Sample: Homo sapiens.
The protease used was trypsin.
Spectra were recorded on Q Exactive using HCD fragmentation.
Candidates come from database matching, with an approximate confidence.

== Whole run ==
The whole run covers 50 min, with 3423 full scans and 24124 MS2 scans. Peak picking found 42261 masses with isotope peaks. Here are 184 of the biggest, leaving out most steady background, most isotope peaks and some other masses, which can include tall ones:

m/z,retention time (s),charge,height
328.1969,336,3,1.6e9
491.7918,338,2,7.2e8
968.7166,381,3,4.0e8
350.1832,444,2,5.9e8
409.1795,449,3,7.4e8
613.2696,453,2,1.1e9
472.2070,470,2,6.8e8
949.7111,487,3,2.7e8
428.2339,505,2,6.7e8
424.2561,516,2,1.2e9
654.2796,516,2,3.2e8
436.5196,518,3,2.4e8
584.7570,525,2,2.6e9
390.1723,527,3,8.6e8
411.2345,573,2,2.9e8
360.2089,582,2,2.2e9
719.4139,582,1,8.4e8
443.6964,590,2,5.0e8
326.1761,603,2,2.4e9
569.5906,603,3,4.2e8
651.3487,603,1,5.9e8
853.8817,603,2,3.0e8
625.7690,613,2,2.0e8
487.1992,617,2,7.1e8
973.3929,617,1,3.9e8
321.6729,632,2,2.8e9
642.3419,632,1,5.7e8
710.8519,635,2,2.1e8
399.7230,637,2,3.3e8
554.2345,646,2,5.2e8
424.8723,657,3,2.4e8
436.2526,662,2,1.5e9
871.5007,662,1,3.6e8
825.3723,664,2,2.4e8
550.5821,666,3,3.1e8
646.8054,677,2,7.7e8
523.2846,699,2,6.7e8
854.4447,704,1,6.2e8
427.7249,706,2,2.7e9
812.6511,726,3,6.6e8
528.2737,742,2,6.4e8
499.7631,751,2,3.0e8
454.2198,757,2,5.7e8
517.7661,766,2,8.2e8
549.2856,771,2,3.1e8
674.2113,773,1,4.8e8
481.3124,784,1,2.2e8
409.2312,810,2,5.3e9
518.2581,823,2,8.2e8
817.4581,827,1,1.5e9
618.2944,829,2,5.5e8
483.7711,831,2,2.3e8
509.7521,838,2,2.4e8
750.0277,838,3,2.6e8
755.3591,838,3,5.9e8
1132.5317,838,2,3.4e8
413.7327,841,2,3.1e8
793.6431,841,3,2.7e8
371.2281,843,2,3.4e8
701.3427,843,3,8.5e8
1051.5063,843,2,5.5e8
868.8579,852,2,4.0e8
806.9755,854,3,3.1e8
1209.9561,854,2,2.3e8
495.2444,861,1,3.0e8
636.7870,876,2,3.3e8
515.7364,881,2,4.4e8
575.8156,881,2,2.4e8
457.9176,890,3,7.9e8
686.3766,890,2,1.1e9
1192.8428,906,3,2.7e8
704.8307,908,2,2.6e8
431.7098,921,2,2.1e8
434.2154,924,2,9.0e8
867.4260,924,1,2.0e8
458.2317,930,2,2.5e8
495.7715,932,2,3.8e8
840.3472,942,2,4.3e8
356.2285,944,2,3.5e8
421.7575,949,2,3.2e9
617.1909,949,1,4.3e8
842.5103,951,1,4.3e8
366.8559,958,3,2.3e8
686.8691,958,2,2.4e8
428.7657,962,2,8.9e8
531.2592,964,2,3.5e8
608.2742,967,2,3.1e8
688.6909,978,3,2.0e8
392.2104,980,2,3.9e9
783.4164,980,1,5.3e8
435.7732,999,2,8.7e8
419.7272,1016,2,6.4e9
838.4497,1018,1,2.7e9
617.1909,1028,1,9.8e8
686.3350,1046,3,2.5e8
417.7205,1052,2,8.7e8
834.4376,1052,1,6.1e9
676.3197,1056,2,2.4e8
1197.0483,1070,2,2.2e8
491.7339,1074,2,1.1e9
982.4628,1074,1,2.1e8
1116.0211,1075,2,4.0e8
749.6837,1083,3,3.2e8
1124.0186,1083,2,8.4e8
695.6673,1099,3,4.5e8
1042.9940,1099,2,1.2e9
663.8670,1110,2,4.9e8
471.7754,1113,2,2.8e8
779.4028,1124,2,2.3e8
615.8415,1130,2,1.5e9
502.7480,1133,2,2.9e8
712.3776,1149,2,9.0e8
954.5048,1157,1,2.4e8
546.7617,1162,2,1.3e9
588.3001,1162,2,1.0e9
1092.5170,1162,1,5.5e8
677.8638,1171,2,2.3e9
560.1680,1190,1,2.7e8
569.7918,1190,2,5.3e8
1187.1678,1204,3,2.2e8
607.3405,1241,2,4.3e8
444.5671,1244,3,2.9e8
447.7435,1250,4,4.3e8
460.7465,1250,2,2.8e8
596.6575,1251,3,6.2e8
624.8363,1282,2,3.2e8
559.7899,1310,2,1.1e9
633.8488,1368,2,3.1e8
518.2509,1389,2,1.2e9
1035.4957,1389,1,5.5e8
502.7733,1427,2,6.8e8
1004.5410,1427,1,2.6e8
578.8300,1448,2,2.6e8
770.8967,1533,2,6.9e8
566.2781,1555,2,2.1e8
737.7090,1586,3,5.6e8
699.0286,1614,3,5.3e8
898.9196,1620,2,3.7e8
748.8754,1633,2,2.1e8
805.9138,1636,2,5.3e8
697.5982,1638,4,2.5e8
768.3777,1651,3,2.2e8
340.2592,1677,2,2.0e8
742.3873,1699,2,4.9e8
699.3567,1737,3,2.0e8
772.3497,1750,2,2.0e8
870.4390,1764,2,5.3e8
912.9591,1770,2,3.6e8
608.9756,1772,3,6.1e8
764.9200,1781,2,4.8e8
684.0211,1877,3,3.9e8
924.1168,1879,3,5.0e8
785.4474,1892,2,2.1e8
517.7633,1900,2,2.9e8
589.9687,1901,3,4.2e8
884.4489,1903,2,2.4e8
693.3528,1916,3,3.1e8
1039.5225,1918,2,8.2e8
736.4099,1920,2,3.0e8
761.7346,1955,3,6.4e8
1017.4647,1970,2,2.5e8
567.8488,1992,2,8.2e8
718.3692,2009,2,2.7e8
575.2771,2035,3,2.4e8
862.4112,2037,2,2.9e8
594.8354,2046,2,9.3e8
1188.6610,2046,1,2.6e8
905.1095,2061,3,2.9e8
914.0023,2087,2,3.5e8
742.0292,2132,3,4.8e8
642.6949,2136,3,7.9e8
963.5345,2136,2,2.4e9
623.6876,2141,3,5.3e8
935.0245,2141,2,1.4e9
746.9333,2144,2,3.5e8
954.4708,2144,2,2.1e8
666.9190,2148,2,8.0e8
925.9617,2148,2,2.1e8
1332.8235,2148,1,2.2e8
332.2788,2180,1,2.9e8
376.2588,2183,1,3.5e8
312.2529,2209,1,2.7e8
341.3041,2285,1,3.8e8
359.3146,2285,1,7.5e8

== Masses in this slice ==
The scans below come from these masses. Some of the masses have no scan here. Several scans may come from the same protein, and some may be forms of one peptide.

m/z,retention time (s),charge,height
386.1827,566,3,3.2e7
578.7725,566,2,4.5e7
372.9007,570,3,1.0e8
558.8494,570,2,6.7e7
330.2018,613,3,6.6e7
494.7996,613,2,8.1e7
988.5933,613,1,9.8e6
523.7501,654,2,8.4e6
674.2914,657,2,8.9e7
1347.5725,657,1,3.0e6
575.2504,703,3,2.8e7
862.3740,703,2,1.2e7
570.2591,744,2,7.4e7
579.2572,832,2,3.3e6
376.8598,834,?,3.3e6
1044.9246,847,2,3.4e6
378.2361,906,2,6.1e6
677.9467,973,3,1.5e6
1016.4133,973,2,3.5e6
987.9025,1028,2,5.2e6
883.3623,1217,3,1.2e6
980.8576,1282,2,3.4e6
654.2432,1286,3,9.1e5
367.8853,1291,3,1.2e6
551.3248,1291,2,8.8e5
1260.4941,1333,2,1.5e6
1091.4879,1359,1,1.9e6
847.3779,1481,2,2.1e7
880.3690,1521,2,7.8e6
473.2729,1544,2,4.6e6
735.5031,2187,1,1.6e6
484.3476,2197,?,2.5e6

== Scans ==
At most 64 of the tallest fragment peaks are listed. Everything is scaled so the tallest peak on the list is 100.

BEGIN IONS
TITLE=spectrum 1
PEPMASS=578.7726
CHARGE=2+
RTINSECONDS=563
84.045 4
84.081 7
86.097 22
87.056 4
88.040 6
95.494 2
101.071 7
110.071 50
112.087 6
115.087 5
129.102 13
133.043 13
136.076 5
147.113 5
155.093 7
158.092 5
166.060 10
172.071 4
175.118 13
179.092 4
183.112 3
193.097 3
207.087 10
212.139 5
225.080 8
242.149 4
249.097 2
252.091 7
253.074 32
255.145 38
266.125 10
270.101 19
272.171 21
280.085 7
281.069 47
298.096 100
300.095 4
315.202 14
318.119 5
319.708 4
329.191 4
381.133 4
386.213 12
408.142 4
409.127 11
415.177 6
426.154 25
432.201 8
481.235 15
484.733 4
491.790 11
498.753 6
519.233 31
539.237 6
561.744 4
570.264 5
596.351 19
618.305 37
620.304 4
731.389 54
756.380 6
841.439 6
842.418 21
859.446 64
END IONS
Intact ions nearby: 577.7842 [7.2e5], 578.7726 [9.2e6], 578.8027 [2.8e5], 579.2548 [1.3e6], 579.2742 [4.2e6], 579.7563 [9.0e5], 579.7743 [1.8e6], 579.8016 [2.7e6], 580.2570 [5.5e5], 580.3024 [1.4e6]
Assignment: C(cam)HQLVSC(cam)PR
Posterior probability: 99%
Fragment ions: 84.045 is Imm-Q-NH3, 86.097 is Imm-L/I, 101.071 is Imm-Q, 110.071 is Imm-H, 112.087 is Imm-R-NH3, 133.043 is a1, 158.092 is y1-NH3, 175.118 is y1, 242.149 is int QL, 255.145 is y2-NH3, 266.125 is int HQ, 270.101 is a2, 272.171 is y2, 280.085 is b2-H2O, 298.096 is b2, 408.142 is b3-H2O, 409.127 is b3-NH3, 415.177 is y3-NH3, 426.154 is b3, 432.201 is y3, 498.753 is y8++, 519.233 is y4, 539.237 is b4, 618.305 is y5, 731.389 is y6, 841.439 is y7-H2O, 842.418 is y7-NH3, 859.446 is y7

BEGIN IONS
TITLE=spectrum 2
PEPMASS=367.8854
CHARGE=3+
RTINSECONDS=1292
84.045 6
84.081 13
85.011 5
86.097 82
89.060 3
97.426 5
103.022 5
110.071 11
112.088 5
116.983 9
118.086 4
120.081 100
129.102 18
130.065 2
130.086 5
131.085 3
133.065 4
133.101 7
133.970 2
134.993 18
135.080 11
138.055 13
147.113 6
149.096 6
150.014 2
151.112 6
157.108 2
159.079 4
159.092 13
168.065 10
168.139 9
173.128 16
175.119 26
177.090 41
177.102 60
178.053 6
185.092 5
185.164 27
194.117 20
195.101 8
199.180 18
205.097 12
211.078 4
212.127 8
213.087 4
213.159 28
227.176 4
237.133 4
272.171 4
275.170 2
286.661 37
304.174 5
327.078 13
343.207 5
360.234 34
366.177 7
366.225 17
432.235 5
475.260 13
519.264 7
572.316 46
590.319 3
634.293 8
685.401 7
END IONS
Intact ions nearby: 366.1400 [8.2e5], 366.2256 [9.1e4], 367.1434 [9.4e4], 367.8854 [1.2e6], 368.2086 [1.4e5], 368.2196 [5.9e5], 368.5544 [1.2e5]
Assignment: GFVLLPDGKR
Posterior probability: 99%
Fragment ions: 84.081 is Imm-K-NH3, 86.097 is Imm-L/I, 112.088 is Imm-R-NH3, 120.081 is Imm-F, 157.108 is y1-H2O, 175.119 is y1, 177.102 is a2, 185.092 is int PD-CO, 185.164 is int VL-CO, 199.180 is int LL-CO, 205.097 is b2, 213.087 is int PD, 213.159 is int VL, 227.176 is int LL, 286.661 is y5++, 343.207 is y6++, 360.234 is y3, 475.260 is y4, 572.316 is y5, 685.401 is y6

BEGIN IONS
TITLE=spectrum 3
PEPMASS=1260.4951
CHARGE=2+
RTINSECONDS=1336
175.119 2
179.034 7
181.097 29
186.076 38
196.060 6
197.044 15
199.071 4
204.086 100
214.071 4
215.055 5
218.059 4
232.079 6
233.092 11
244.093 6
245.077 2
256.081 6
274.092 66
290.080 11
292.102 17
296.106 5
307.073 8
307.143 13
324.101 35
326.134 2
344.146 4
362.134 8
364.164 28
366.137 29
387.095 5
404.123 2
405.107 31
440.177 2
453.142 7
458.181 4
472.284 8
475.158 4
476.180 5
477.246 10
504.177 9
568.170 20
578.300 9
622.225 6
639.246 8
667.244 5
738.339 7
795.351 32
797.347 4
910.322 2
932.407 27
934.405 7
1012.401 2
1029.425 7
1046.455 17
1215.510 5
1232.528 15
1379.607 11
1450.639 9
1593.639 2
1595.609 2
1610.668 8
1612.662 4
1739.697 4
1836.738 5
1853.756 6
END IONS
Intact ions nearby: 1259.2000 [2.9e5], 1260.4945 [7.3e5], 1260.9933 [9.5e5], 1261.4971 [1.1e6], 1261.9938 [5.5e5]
Assignment: YC(cam)EDVNEC(cam)AFWNHGC(cam)TLGC(cam)K
Posterior probability: 99%
Fragment ions: 296.106 is a2, 307.143 is y2, 324.101 is b2, 326.134 is int EDV-H2O, 344.146 is int EDV, 364.164 is y3, 387.095 is int C(cam)ED-H2O, 404.123 is int NEC(cam), 405.107 is int C(cam)ED, 453.142 is b3, 475.158 is int NEC(cam)A, 477.246 is y4, 504.177 is int C(cam)EDV, 568.170 is b4, 578.300 is y5, 639.246 is a5, 667.244 is b5, 738.339 is y6, 795.351 is y7, 910.322 is b7, 932.407 is y8, 1029.425 is y9-NH3, 1046.455 is y9, 1215.510 is y10-NH3, 1232.528 is y10, 1379.607 is y11, 1450.639 is y12, 1593.639 is y13-NH3, 1610.668 is y13, 1739.697 is y14, 1836.738 is y15-NH3, 1853.756 is y15

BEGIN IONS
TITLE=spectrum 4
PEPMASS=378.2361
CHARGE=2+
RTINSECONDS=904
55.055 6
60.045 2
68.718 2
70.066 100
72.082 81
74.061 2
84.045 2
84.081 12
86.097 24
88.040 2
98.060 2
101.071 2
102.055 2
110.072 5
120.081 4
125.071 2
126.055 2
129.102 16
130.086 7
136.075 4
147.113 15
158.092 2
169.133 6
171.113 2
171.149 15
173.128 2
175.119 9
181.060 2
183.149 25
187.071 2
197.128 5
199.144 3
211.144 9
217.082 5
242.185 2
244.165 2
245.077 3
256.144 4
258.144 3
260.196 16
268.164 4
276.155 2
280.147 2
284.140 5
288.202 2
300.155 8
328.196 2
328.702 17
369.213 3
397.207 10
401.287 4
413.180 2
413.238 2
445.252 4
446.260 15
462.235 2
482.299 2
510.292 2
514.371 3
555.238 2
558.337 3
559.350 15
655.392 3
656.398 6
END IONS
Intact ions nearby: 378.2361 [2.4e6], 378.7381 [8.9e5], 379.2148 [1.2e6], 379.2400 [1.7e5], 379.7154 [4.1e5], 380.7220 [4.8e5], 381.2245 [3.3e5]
Assignment: VPLGELK
Posterior probability: 98%
Fragment ions: 70.066 is Imm-P, 72.082 is Imm-V, 84.045 is Imm-E-H2O, 84.081 is Imm-K-NH3, 86.097 is Imm-L/I, 102.055 is Imm-E, 129.102 is y1-H2O, 130.086 is y1-NH3, 147.113 is y1, 169.133 is a2, 171.113 is int LG, 183.149 is int PL-CO, 187.071 is int GE, 197.128 is b2, 211.144 is int PL, 242.185 is y2-H2O, 260.196 is y2, 268.164 is int PLG, 300.155 is int LGE, 328.702 is y6++, 397.207 is int PLGE, 413.238 is int LGEL, 446.260 is y4, 510.292 is int PLGEL, 559.350 is y5, 656.398 is y6

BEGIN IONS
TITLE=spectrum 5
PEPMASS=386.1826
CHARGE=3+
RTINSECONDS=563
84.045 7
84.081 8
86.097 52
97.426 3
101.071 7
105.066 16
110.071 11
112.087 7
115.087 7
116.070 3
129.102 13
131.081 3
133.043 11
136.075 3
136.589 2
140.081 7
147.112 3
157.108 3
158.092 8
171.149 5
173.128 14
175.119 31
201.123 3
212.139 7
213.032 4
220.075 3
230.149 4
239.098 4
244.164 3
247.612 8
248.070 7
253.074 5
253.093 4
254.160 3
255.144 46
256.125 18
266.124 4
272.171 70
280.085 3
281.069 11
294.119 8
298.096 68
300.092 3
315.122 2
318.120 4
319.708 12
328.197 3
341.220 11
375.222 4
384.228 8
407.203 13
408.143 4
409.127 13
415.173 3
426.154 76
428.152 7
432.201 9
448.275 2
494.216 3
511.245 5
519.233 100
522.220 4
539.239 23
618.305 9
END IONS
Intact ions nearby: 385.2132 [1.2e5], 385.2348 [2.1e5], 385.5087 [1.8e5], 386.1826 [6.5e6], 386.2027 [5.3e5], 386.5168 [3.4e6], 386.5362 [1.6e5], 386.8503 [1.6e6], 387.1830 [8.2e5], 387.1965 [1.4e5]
Same neutral mass as scan 1, at another charge and at about the same time. Shared peaks include scan 1's b2, b3, b4, y1, y2, y3, y4 and y5.
Assignment: C(cam)HQLVSC(cam)PR
Posterior probability: 99%
Fragment ions: 84.045 is Imm-Q-NH3, 86.097 is Imm-L/I, 101.071 is Imm-Q, 110.071 is Imm-H, 112.087 is Imm-R-NH3, 133.043 is a1, 136.589 is y2++, 157.108 is y1-H2O, 158.092 is y1-NH3, 175.119 is y1, 220.075 is int SC(cam)-CO, 248.070 is int SC(cam), 254.160 is y2-H2O, 255.144 is y2-NH3, 266.124 is int HQ, 272.171 is y2, 280.085 is b2-H2O, 298.096 is b2, 341.220 is int QLV, 408.143 is b3-H2O, 409.127 is b3-NH3, 415.173 is y3-NH3, 426.154 is b3, 432.201 is y3, 511.245 is a4, 519.233 is y4, 539.239 is b4, 618.305 is y5

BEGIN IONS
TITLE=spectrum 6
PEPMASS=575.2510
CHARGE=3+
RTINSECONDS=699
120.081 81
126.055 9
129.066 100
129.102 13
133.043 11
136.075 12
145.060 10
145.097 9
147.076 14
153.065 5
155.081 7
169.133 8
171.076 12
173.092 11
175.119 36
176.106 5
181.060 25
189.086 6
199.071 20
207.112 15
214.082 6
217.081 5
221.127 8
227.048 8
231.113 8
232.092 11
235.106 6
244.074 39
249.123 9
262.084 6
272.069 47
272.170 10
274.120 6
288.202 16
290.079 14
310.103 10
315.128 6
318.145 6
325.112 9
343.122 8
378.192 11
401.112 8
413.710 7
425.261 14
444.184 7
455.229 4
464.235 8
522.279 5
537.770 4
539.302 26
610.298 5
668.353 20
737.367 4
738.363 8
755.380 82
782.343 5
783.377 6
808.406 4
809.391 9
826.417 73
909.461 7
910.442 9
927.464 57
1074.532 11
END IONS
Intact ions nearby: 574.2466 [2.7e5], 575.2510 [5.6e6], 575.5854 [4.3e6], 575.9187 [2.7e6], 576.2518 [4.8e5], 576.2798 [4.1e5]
Assignment: EC(cam)ESGSFTASENHLR
Posterior probability: 99%
Fragment ions: 120.081 is Imm-F, 133.043 is Imm-C(cam), 145.060 is int SG, 145.097 is int TA-CO, 155.081 is int TA-H2O, 173.092 is int TA, 175.119 is y1, 189.086 is int ES-CO, 199.071 is int ES-H2O, 207.112 is int SF-CO, 214.082 is int SGS-H2O, 217.081 is int ES, 221.127 is int FT-CO, 231.113 is int FT-H2O, 232.092 is int SGS, 235.106 is int SF, 249.123 is int FT, 262.084 is a2, 272.069 is b2-H2O, 288.202 is y2, 290.079 is b2, 378.192 is y6++, 401.112 is b3-H2O, 413.710 is y7++, 425.261 is y3, 455.229 is y8-H2O++, 464.235 is y8++, 522.279 is y4-NH3, 537.770 is y9++, 539.302 is y4, 668.353 is y5, 737.367 is y6-H2O, 755.380 is y6, 808.406 is y7-H2O, 809.391 is y7-NH3, 826.417 is y7, 909.461 is y8-H2O, 910.442 is y8-NH3, 927.464 is y8, 1074.532 is y9

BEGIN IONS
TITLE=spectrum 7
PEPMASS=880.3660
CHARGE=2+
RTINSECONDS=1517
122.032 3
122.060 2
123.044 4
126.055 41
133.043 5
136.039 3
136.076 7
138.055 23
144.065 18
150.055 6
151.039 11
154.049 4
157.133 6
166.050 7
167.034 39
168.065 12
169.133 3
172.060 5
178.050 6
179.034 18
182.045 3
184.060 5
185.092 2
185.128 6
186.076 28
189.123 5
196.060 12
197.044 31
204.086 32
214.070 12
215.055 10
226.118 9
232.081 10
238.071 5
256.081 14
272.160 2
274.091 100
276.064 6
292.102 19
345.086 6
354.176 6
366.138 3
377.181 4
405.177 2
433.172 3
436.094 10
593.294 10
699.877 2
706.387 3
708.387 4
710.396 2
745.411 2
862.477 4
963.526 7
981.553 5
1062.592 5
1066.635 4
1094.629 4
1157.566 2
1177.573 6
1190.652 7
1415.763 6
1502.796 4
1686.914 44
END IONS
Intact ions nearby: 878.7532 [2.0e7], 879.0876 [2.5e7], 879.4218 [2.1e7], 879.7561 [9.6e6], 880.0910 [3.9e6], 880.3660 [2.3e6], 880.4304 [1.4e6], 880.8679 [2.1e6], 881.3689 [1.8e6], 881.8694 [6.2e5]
Assignment: C(cam)DC(cam)FPGYDLQLDEK
Posterior probability: 30%
Other candidates: something else (70%)
Fragment ions: 133.043 is a1, 136.076 is Imm-Y, 276.064 is b2, 436.094 is b3, 745.411 is y6, 1177.573 is y10

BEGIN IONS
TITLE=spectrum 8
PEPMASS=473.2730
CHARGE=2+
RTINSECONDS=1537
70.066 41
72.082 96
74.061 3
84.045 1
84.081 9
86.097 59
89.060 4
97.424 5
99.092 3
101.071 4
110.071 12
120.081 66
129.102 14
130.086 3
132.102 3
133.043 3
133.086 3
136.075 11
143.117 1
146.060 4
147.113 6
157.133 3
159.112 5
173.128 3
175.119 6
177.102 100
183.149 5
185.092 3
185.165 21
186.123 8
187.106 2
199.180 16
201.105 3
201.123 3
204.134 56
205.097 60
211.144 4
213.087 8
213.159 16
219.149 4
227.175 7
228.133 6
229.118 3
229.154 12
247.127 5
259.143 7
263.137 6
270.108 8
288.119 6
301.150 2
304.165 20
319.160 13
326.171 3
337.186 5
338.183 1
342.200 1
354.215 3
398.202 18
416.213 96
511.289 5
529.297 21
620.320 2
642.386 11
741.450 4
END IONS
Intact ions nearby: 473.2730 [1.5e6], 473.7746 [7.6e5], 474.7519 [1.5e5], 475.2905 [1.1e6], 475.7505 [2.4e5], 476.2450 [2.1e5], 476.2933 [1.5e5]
Against scan 2, the neutral mass is about 156.10 Da lighter. Shared peaks include scan 2's b2. Shifted by that mass: scan 2's y3 to 204.134 (y2 here), y4 to 319.160 (y3 here), y5 to 416.213 (y4 here), y6 to 529.297 (y5 here).
Assignment: GFVLLPDGK
Posterior probability: 99%
Fragment ions: 70.066 is Imm-P, 72.082 is Imm-V, 84.081 is Imm-K-NH3, 86.097 is Imm-L/I, 120.081 is Imm-F, 129.102 is y1-H2O, 130.086 is y1-NH3, 147.113 is y1, 177.102 is a2, 183.149 is int LP-CO, 185.092 is int PD-CO, 185.165 is int VL-CO, 186.123 is y2-H2O, 187.106 is y2-NH3, 199.180 is int LL-CO, 204.134 is y2, 205.097 is b2, 211.144 is int LP, 213.087 is int PD, 213.159 is int VL, 227.175 is int LL, 270.108 is int PDG, 301.150 is y3-H2O, 304.165 is b3, 319.160 is y3, 326.171 is int LPD, 398.202 is y4-H2O, 416.213 is y4, 511.289 is y5-H2O, 529.297 is y5, 642.386 is y6, 741.450 is y7

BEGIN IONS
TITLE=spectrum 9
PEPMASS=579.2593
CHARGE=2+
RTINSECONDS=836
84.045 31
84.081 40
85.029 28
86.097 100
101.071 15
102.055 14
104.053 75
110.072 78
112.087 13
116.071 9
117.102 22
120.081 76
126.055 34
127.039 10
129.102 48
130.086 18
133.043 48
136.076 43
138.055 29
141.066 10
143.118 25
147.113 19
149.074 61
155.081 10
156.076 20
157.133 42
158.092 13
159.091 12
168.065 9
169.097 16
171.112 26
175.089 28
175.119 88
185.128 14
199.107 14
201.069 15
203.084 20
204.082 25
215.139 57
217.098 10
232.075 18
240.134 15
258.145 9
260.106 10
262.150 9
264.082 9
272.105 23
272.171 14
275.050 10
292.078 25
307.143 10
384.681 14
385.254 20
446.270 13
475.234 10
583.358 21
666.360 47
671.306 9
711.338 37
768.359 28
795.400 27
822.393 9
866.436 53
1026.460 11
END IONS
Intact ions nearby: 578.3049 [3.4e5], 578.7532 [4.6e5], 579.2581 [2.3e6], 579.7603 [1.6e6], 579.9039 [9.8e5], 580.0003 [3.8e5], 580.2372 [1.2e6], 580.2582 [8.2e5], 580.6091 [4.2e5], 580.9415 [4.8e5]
Assignment: MC(cam)AEGYALSR
Posterior probability: 99%
Fragment ions: 84.045 is Imm-E-H2O, 86.097 is Imm-L/I, 102.055 is Imm-E, 104.053 is Imm-M, 112.087 is Imm-R-NH3, 133.043 is Imm-C(cam), 136.076 is Imm-Y, 158.092 is y1-NH3, 175.119 is y1, 262.150 is y2, 264.082 is a2, 292.078 is b2, 446.270 is y4, 666.360 is y6, 795.400 is y7, 866.436 is y8, 1026.460 is y9

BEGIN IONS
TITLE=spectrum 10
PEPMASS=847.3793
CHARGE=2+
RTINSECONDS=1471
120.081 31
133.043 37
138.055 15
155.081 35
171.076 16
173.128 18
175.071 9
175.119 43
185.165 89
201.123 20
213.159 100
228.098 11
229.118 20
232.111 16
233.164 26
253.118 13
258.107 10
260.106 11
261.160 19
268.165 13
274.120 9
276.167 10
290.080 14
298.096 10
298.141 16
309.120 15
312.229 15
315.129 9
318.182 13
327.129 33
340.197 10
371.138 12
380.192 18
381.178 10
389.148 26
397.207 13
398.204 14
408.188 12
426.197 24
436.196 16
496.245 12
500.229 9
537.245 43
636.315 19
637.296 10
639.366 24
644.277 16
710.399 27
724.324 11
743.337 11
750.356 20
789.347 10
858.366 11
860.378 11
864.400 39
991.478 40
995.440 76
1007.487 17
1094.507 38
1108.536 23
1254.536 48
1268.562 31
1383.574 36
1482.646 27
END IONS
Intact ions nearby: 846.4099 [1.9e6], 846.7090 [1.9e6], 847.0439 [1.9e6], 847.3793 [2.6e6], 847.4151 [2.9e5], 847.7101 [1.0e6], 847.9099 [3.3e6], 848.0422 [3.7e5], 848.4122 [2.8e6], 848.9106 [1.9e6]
Assignment: (pyro)-QNTVC(cam)TC(cam)HAGFFLR
Posterior probability: 99%
Fragment ions: 120.081 is Imm-F, 133.043 is Imm-C(cam), 175.119 is y1, 309.120 is b3-H2O, 327.129 is b3, 398.204 is a4, 408.188 is b4-H2O, 426.197 is b4, 639.366 is y5, 710.399 is y6, 1007.487 is y8, 1108.536 is y9, 1268.562 is y10
Likely also present: LVVEC(cam)VMNNVTC(cam)TR (2+), giving 213.159 is b2, 276.167 is y2, 312.229 is b3, 436.196 is y3, 537.245 is y4, 636.315 is y5, 750.356 is y6, 864.400 is y7, 995.440 is y8, 1094.507 is y9, 1254.536 is y10, 1383.574 is y11, 1482.646 is y12

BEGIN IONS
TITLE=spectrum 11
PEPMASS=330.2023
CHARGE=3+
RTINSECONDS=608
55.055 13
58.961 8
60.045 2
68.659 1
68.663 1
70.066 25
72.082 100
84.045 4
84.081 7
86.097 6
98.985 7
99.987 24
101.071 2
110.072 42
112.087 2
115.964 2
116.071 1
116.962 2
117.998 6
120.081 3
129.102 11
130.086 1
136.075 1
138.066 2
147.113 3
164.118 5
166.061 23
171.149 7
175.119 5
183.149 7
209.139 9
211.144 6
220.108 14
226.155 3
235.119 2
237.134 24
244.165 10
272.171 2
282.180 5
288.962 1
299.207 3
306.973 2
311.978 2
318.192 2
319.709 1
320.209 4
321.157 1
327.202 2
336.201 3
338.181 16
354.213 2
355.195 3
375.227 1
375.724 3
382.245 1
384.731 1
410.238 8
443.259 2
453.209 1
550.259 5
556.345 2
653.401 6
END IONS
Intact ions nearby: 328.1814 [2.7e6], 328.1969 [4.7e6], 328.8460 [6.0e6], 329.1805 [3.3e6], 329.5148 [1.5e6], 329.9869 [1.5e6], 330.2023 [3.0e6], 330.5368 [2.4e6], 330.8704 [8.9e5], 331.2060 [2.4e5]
Assignment: VVHPLAQPK
Posterior probability: 95%
Fragment ions: 70.066 is Imm-P, 72.082 is Imm-V, 84.045 is Imm-Q-NH3, 84.081 is Imm-K-NH3, 86.097 is Imm-L/I, 101.071 is Imm-Q, 110.072 is Imm-H, 129.102 is y1-H2O, 130.086 is y1-NH3, 147.113 is y1, 171.149 is a2, 183.149 is int PL-CO, 209.139 is int VH-CO, 211.144 is int PL, 226.155 is y2-H2O, 235.119 is int HP, 237.134 is int VH, 244.165 is y2, 282.180 is int PLA, 318.192 is b3-H2O, 327.202 is y6++, 336.201 is b3, 354.213 is y3-H2O, 355.195 is y3-NH3, 410.238 is int PLAQ, 443.259 is y4, 556.345 is y5, 653.401 is y6

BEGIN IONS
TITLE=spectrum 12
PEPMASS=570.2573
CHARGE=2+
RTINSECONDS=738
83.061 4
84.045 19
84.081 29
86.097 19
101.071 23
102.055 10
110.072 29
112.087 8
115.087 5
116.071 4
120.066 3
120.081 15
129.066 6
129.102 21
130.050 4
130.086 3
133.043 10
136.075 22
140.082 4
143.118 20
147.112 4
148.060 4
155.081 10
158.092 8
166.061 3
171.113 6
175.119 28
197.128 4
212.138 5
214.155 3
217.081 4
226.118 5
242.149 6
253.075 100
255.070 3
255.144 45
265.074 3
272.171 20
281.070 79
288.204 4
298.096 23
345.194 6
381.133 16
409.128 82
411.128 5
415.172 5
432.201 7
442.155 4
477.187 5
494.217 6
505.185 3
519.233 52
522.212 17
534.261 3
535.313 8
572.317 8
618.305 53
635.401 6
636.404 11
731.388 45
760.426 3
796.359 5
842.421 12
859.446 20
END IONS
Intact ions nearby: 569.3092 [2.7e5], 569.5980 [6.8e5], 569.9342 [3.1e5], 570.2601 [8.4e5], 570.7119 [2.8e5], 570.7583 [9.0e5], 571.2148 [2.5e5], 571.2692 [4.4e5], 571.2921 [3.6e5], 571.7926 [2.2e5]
Against scan 5, this peptide measures about 17.03 Da lighter. Recurring here: that scan's y1, y2, y3, y4 and y5. Shifted by that mass: that scan's b2 to 281.070, b3 to 409.128, b4 to 522.212.
Assignment: C(pyrocam)HQLVSC(cam)PR
Posterior probability: 75%
Other candidates: something else (25%)
Fragment ions: 84.045 is Imm-Q-NH3, 86.097 is Imm-L/I, 101.071 is Imm-Q, 110.072 is Imm-H, 112.087 is Imm-R-NH3, 133.043 is Imm-C(cam), 158.092 is y1-NH3, 175.119 is y1, 214.155 is int QL-CO, 242.149 is int QL, 253.075 is a2, 255.144 is y2-NH3, 272.171 is y2, 281.070 is b2, 381.133 is a3, 409.128 is b3, 415.172 is y3-NH3, 432.201 is y3, 494.217 is a4, 505.185 is b4-NH3, 519.233 is y4, 522.212 is b4, 618.305 is y5, 731.388 is y6, 842.421 is y7-NH3, 859.446 is y7

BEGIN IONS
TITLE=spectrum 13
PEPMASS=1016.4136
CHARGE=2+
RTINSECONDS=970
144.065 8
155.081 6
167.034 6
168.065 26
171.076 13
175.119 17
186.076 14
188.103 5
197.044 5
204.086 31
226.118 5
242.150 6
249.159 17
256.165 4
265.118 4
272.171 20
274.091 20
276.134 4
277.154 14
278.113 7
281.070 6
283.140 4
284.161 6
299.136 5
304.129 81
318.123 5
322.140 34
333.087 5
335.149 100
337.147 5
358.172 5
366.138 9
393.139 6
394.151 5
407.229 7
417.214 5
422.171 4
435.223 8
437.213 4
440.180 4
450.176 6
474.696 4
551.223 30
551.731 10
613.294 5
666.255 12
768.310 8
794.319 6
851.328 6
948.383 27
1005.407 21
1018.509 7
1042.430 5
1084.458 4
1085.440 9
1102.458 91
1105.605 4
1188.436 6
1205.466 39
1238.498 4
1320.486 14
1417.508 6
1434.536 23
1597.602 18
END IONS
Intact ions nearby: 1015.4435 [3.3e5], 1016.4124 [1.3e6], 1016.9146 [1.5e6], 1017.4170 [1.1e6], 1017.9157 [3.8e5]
Assignment: TYLYNDC(cam)PGPGQDTDC(cam)R
Posterior probability: 99%
Fragment ions: 175.119 is y1, 265.118 is b2, 283.140 is int PGQ, 318.123 is y2-NH3, 335.149 is y2, 393.139 is int YND, 437.213 is int PGPGQ, 450.176 is y3, 474.696 is y8++, 551.223 is y4, 551.731 is y10++, 666.255 is y5, 794.319 is y6, 851.328 is y7, 948.383 is y8, 1005.407 is y9, 1085.440 is y10-NH3, 1102.458 is y10, 1238.498 is b11

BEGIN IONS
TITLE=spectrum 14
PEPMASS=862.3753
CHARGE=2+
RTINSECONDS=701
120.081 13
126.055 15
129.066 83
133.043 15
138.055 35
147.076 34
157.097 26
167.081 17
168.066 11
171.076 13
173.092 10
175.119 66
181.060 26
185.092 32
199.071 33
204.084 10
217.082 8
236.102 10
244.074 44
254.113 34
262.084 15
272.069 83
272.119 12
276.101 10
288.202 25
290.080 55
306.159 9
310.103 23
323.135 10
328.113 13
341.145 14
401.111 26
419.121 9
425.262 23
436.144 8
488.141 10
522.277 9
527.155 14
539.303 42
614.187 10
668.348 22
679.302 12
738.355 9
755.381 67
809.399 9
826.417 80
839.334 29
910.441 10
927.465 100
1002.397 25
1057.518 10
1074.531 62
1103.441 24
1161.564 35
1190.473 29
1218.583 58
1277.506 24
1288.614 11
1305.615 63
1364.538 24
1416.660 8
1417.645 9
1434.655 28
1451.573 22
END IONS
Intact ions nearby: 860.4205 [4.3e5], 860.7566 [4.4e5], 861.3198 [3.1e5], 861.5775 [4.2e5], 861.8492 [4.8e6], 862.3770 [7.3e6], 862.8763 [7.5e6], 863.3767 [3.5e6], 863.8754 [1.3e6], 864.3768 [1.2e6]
Same neutral mass as scan 6, in a different charge state and at about the same time. The peaks in common include scan 6's y2, y3, y4, y5, y6, y7, y8 and y9.
Assignment: EC(cam)ESGSFTASENHLR
Posterior probability: 99%
Fragment ions: 120.081 is Imm-F, 133.043 is Imm-C(cam), 173.092 is int TA, 175.119 is y1, 199.071 is int ES-H2O, 217.082 is int ES, 262.084 is a2, 272.069 is b2-H2O, 288.202 is y2, 290.080 is b2, 401.111 is b3-H2O, 419.121 is b3, 425.262 is y3, 488.141 is b4-H2O, 522.277 is y4-NH3, 539.303 is y4, 668.348 is y5, 738.355 is y6-NH3, 755.381 is y6, 826.417 is y7, 910.441 is y8-NH3, 927.465 is y8, 1074.531 is y9, 1161.564 is y10, 1218.583 is y11, 1305.615 is y12, 1416.660 is y13-H2O, 1417.645 is y13-NH3, 1434.655 is y13

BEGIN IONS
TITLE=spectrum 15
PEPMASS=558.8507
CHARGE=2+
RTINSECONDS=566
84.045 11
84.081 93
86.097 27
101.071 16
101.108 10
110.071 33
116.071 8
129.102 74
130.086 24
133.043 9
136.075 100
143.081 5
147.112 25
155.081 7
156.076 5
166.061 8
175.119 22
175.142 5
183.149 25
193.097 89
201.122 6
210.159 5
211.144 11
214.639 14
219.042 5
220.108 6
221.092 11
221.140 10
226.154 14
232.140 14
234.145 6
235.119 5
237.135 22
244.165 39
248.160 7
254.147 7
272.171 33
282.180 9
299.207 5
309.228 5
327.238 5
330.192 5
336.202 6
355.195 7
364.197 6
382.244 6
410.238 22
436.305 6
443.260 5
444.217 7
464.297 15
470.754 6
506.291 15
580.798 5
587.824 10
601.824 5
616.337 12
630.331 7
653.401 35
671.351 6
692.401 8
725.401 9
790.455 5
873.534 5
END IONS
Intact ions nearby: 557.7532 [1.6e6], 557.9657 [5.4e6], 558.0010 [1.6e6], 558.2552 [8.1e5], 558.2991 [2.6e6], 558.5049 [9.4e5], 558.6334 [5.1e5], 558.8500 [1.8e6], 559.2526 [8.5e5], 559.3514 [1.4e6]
Against scan 11, the neutral mass is about 128.10 Da heavier. Recurring here: scan 11's y1, y2, y4 and y6. Shifted by that mass: that scan's b3 to 464.297 (b4 here).
Assignment: KVVHPLAQPK
Posterior probability: 99%
Fragment ions: 84.045 is Imm-Q-NH3, 84.081 is Imm-K-NH3, 86.097 is Imm-L/I, 101.071 is Imm-Q, 101.108 is a1, 110.071 is Imm-H, 129.102 is y1-H2O, 130.086 is y1-NH3, 147.112 is y1, 210.159 is b2-H2O, 211.144 is b2-NH3, 226.154 is y2-H2O, 244.165 is y2, 272.171 is b5-H2O++, 282.180 is int PLA, 309.228 is b3-H2O, 327.238 is b3, 336.202 is int VVH, 355.195 is y3-NH3, 410.238 is int PLAQ, 436.305 is a4, 443.260 is y4, 464.297 is b4, 653.401 is y6, 790.455 is y7, 873.534 is b8

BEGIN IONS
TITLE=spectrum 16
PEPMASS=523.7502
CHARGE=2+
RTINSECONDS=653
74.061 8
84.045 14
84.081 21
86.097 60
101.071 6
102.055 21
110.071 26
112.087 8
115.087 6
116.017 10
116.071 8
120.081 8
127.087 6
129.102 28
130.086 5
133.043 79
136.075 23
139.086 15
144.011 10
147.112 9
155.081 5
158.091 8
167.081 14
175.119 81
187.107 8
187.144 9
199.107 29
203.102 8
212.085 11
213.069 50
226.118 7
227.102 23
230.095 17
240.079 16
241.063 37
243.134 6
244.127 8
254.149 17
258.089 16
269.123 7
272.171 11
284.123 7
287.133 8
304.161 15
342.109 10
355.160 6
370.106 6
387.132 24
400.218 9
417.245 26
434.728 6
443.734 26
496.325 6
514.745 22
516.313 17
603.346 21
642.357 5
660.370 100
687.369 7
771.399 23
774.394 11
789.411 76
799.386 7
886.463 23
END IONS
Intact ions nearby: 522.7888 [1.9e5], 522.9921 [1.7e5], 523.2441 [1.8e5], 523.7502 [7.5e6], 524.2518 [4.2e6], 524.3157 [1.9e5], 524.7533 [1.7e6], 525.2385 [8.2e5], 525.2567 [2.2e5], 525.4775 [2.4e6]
Assignment: C(cam)PEGSVLER
Posterior probability: 99%
Fragment ions: 84.045 is Imm-E-H2O, 86.097 is Imm-L/I, 102.055 is Imm-E, 112.087 is Imm-R-NH3, 133.043 is a1, 158.091 is y1-NH3, 175.119 is y1, 187.107 is int SV, 199.107 is int PE-CO, 226.118 is int GSV-H2O, 227.102 is int PE, 230.095 is a2, 240.079 is b2-H2O, 243.134 is int LE, 244.127 is int GSV, 258.089 is b2, 284.123 is int PEG, 287.133 is y2-NH3, 304.161 is y2, 387.132 is b3, 400.218 is y3-NH3, 417.245 is y3, 434.728 is y8-H2O++, 443.734 is y8++, 514.745 is precursor-H2O++, 516.313 is y4, 603.346 is y5, 642.357 is y6-H2O, 660.370 is y6, 771.399 is y7-H2O, 789.411 is y7, 886.463 is y8

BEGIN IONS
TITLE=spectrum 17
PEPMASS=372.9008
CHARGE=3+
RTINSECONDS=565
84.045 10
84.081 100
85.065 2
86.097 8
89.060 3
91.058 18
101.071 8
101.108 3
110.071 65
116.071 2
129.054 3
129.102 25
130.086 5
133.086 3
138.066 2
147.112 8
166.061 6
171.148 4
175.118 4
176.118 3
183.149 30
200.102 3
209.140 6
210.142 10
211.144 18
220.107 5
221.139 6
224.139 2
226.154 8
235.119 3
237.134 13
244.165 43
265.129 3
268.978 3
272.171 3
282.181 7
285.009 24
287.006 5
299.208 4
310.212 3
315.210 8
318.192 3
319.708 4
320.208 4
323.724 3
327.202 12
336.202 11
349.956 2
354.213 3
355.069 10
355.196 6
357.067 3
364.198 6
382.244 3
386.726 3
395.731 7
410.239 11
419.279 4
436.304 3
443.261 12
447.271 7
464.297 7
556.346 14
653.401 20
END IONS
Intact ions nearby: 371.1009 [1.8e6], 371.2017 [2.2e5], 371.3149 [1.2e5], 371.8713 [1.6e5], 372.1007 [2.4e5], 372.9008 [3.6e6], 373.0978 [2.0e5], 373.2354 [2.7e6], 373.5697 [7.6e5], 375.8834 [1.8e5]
Same neutral mass as scan 15, in a different charge state and at about the same time. The peaks in common include that scan's b4, y1, y2, y4 and y6.
Assignment: KVVHPLAQPK
Posterior probability: 99%
Fragment ions: 84.045 is Imm-Q-NH3, 84.081 is Imm-K-NH3, 86.097 is Imm-L/I, 101.071 is Imm-Q, 101.108 is a1, 110.071 is Imm-H, 129.102 is y1-H2O, 130.086 is y1-NH3, 147.112 is y1, 211.144 is b2-NH3, 224.139 is b4-NH3++, 226.154 is y2-H2O, 244.165 is y2, 272.171 is b5-H2O++, 282.181 is int PLA, 310.212 is b3-NH3, 327.202 is y6++, 336.202 is int VVH, 354.213 is y3-H2O, 355.196 is y3-NH3, 395.731 is y7++, 410.239 is int PLAQ, 436.304 is a4, 443.261 is y4, 447.271 is b4-NH3, 464.297 is b4, 556.346 is y5, 653.401 is y6

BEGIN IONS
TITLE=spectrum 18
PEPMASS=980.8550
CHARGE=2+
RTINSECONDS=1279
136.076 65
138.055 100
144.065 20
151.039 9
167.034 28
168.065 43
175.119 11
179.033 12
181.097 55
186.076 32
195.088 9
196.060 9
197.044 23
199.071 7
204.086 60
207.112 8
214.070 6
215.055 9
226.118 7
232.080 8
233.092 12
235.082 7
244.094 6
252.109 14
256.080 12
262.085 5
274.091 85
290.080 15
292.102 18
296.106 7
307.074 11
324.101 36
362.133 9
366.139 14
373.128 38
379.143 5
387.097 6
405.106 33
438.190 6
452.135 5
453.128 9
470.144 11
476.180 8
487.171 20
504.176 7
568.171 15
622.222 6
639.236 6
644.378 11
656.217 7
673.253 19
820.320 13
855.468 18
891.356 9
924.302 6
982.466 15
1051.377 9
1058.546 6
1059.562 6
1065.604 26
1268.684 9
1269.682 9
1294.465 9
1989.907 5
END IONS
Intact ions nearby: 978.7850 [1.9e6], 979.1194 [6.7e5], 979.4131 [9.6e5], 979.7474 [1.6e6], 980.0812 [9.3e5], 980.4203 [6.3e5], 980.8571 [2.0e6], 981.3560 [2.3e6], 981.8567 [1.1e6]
Against scan 3, the neutral mass is about 559.28 Da lighter. Recurring here: scan 3's b2 and b4. Moved by the same mass: that scan's y8 to 373.128 (y3 here), y9 to 487.171 (y4 here), y10 to 673.253 (y5 here), y11 to 820.320 (y6 here), y12 to 891.356 (y7 here).
Assignment: YC(cam)EDVNEC(cam)AFWNHGC(cam)
Posterior probability: 99%
Fragment ions: 136.076 is Imm-Y, 296.106 is a2, 324.101 is b2, 373.128 is y3, 379.143 is int C(cam)AF, 387.097 is int C(cam)ED-H2O, 405.106 is int C(cam)ED, 438.190 is int WNH, 470.144 is y4-NH3, 487.171 is y4, 504.176 is int C(cam)EDV, 568.171 is b4, 673.253 is y5, 820.320 is y6, 891.356 is y7, 1051.377 is y8, 1294.465 is y10

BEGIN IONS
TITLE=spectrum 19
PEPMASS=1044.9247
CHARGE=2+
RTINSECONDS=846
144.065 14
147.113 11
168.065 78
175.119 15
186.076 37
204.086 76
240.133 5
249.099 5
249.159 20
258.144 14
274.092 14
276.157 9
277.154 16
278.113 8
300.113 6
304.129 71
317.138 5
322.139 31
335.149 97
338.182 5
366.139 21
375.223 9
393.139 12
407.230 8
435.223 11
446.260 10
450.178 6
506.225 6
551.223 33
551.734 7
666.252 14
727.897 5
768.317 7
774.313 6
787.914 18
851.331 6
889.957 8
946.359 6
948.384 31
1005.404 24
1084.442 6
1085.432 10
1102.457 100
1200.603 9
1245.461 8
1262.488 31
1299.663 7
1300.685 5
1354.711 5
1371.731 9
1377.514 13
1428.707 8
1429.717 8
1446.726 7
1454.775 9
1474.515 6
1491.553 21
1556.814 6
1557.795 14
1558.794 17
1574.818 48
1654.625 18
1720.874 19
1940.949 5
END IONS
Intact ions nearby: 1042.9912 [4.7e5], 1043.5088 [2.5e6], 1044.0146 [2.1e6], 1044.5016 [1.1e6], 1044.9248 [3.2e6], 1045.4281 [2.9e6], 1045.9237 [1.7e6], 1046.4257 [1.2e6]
Compared with scan 13, this peptide measures about 57.02 Da heavier. Recurring here: scan 13's y3, y4, y5, y7, y8, y9, y10 and y10++. Shifted by that mass: that scan's b2 to 322.139 (b3 here).
Assignment: GTYLYNDC(cam)PGPGQDTDC(cam)R
Posterior probability: 99%
Fragment ions: 175.119 is y1, 249.159 is int YL-CO, 277.154 is int YL, 278.113 is int YN, 304.129 is b3-H2O, 317.138 is y2-H2O, 322.139 is b3, 335.149 is y2, 393.139 is int YND, 407.230 is a4, 435.223 is b4, 450.178 is y3, 506.225 is int LYND, 551.223 is y4, 551.734 is y10++, 666.252 is y5, 851.331 is y7, 948.384 is y8, 1005.404 is y9, 1084.442 is b9, 1085.432 is y10-NH3, 1102.457 is y10, 1245.461 is y11-NH3, 1262.488 is y11, 1377.514 is y12, 1491.553 is y13, 1654.625 is y14

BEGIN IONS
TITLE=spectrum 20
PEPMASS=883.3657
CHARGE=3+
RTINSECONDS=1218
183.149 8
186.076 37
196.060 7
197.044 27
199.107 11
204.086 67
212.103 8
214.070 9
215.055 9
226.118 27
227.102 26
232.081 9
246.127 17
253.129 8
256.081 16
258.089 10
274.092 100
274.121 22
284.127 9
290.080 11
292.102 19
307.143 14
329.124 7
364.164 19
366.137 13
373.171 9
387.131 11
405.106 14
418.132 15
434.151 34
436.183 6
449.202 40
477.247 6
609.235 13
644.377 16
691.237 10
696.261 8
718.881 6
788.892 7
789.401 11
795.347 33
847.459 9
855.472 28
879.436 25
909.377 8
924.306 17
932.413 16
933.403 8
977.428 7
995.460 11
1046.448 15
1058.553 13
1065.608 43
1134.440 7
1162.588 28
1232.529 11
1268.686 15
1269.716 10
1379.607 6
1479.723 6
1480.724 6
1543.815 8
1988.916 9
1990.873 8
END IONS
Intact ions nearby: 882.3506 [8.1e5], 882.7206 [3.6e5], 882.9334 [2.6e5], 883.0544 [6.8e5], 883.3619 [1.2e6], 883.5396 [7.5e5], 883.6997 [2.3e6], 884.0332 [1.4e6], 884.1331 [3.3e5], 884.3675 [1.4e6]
Against scan 3, the neutral mass is about 128.10 Da heavier. Recurring here: scan 3's y2, y3, y4, y8, y9, y10 and y11. Shifted by that mass: that scan's b4 to 696.261 (b5 here).
Assignment: KYC(cam)EDVNEC(cam)AFWNHGC(cam)TLGC(cam)K
Posterior probability: 90%
Fragment ions: 307.143 is y2, 364.164 is y3, 477.247 is y4, 696.261 is b5, 909.377 is b7, 932.413 is y8, 1046.448 is y9, 1134.440 is b18-NH3++, 1232.529 is y10, 1379.607 is y11

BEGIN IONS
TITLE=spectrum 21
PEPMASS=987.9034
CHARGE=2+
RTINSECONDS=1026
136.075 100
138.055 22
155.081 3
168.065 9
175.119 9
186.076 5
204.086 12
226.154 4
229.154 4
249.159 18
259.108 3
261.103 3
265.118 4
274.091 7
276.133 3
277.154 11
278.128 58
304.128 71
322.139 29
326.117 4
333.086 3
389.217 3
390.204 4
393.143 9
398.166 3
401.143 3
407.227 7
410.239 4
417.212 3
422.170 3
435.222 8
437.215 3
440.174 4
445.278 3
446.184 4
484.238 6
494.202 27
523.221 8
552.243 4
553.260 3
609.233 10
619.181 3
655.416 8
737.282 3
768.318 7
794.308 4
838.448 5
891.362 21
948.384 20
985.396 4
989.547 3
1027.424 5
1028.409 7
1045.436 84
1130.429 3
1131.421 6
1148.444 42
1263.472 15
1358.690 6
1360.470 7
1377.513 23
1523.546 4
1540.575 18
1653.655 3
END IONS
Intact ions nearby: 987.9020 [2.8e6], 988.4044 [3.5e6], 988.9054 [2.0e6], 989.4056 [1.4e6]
Against scan 19, the neutral mass is about 114.04 Da lighter. Shared peaks include that scan's b3, b4 and y1. Moved by the same mass: scan 19's y7 to 737.282 (y6 here), y9 to 891.362 (y8 here), y11 to 1148.444, y12 to 1263.472, y13 to 1377.513.
Assignment: GTYLYNDCPGPGQDTDCR
Posterior probability: 99%
Fragment ions: 136.075 is Imm-Y, 155.081 is int PG, 175.119 is y1, 249.159 is int YL-CO, 261.103 is y2-NH3, 265.118 is int TY, 277.154 is int YL, 278.128 is y2, 304.128 is b3-H2O, 322.139 is b3, 333.086 is int NDC, 393.143 is int YND, 398.166 is int PGQD, 407.227 is a4, 417.212 is b4-H2O, 435.222 is b4, 437.215 is int PGPGQ, 494.202 is y4, 523.221 is y10++, 552.243 is int PGPGQD, 609.233 is y5, 737.282 is y6, 794.308 is y7, 891.362 is y8, 948.384 is y9, 1027.424 is b9, 1028.409 is y10-NH3, 1045.436 is y10, 1130.429 is y11-H2O, 1131.421 is y11-NH3, 1148.444 is y11, 1263.472 is y12, 1377.513 is y13, 1523.546 is y14-NH3, 1540.575 is y14, 1653.655 is y15

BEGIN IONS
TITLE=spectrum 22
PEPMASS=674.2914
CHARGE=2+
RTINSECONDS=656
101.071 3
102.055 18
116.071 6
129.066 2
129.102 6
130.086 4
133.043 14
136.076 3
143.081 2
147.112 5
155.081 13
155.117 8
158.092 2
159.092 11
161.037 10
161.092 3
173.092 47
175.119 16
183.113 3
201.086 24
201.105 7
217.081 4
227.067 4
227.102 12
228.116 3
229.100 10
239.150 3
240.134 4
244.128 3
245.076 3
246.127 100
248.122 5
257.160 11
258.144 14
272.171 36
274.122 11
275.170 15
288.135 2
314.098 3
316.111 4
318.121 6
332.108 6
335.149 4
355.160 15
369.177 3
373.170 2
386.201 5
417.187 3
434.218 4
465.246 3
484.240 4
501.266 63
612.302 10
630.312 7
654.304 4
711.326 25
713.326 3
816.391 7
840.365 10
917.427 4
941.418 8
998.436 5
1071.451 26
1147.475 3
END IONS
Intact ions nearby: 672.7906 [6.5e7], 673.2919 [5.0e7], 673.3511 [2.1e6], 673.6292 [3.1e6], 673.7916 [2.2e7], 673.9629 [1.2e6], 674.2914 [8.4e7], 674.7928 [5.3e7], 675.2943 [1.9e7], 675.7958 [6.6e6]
Assignment: AEDDTWEPEQK
Posterior probability: 99%
Fragment ions: 101.071 is Imm-Q, 102.055 is Imm-E, 129.102 is y1-H2O, 130.086 is y1-NH3, 147.112 is y1, 159.092 is Imm-W, 173.092 is a2, 201.086 is b2, 257.160 is y2-H2O, 258.144 is y2-NH3, 275.170 is y2, 314.098 is int DDT-H2O, 316.111 is b3, 332.108 is int DDT, 355.160 is int PEQ, 386.201 is y3-H2O, 484.240 is y4-NH3, 501.266 is y4, 612.302 is y5-H2O, 630.312 is y5, 816.391 is y6, 917.427 is y7, 1147.475 is y9

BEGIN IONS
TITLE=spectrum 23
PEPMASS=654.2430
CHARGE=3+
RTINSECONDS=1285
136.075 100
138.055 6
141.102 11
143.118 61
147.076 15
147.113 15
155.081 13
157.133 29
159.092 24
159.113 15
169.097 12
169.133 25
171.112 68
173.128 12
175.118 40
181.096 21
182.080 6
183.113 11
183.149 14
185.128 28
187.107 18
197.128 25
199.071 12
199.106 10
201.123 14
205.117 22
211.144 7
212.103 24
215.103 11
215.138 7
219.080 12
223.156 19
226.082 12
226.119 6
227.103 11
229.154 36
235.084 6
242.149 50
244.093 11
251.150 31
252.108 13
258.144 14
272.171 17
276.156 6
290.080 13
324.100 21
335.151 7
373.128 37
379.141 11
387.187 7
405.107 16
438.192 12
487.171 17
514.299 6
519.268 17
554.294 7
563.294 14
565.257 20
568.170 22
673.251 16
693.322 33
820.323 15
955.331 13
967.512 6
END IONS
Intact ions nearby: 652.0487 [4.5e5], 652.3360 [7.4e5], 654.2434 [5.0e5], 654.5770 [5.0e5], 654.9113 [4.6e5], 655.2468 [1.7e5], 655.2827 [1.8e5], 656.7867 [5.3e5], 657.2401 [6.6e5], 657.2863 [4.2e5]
Same neutral mass as scan 18, at another charge and at about the same time. The peaks in common include that scan's b2, b4, y3, y4, y5 and y6.
Assignment: YC(cam)EDVNEC(cam)AFWNHGC(cam)
Posterior probability: 90%
Fragment ions: 136.075 is Imm-Y, 159.092 is Imm-W, 324.100 is b2, 373.128 is y3, 379.141 is int C(cam)AF, 405.107 is int C(cam)ED, 487.171 is y4, 568.170 is b4, 673.251 is y5, 820.323 is y6

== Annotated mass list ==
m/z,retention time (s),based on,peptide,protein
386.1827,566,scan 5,C(cam)HQLVSC(cam)PR,EGF
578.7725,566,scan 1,C(cam)HQLVSC(cam)PR,EGF
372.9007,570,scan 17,KVVHPLAQPK,EGF
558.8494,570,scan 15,KVVHPLAQPK,EGF
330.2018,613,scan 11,VVHPLAQPK,EGF
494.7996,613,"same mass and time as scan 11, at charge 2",VVHPLAQPK,EGF
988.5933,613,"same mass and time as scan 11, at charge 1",VVHPLAQPK,EGF
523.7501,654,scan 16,C(cam)PEGSVLER,EGF
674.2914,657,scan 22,AEDDTWEPEQK,EGF
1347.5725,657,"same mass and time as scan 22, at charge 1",AEDDTWEPEQK,EGF
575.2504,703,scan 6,EC(cam)ESGSFTASENHLR,TNFRSF1A
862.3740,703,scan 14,EC(cam)ESGSFTASENHLR,TNFRSF1A
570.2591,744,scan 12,C(pyrocam)HQLVSC(cam)PR (uncertain),"EGF, if the peptide is right"
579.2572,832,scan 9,MC(cam)AEGYALSR,EGF
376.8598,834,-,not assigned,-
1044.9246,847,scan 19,GTYLYNDC(cam)PGPGQDTDC(cam)R,TNFRSF1A
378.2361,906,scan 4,VPLGELK,EGF
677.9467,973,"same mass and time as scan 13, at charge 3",TYLYNDC(cam)PGPGQDTDC(cam)R,TNFRSF1A
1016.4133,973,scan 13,TYLYNDC(cam)PGPGQDTDC(cam)R,TNFRSF1A
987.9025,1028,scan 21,GTYLYNDCPGPGQDTDCR,TNFRSF1A
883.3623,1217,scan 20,KYC(cam)EDVNEC(cam)AFWNHGC(cam)TLGC(cam)K,EGF
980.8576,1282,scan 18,YC(cam)EDVNEC(cam)AFWNHGC(cam),EGF
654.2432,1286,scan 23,YC(cam)EDVNEC(cam)AFWNHGC(cam),EGF
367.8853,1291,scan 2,GFVLLPDGKR,EGF
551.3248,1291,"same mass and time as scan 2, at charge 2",GFVLLPDGKR,EGF
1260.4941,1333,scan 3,YC(cam)EDVNEC(cam)AFWNHGC(cam)TLGC(cam)K,EGF
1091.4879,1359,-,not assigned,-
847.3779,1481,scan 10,(pyro)-QNTVC(cam)TC(cam)HAGFFLR,TNFRSF1A
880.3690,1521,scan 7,C(cam)DC(cam)FPGYDLQLDEK (only a guess),"EGF, if the peptide is right"
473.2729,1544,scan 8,GFVLLPDGK,EGF
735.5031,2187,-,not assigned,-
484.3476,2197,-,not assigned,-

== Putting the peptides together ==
- Scans 1, 2, 3, 4, 5, 8, 9, 11, 15, 16, 17, 18, 20, 22 and 23: 12 peptides of Pro-epidermal growth factor (EGF, P01133). These scans cover residues 290-316, 340-349, 352-372, 385-403 and 423-431 of its 1207 residues. Scans 7 and 12 may belong here too.
- Scans 6, 10, 13, 14, 19 and 21: 4 peptides of Tumor necrosis factor receptor superfamily member 1A (TNFRSF1A, P19438). These scans cover residues 65-97 and 162-175 of its 455 residues.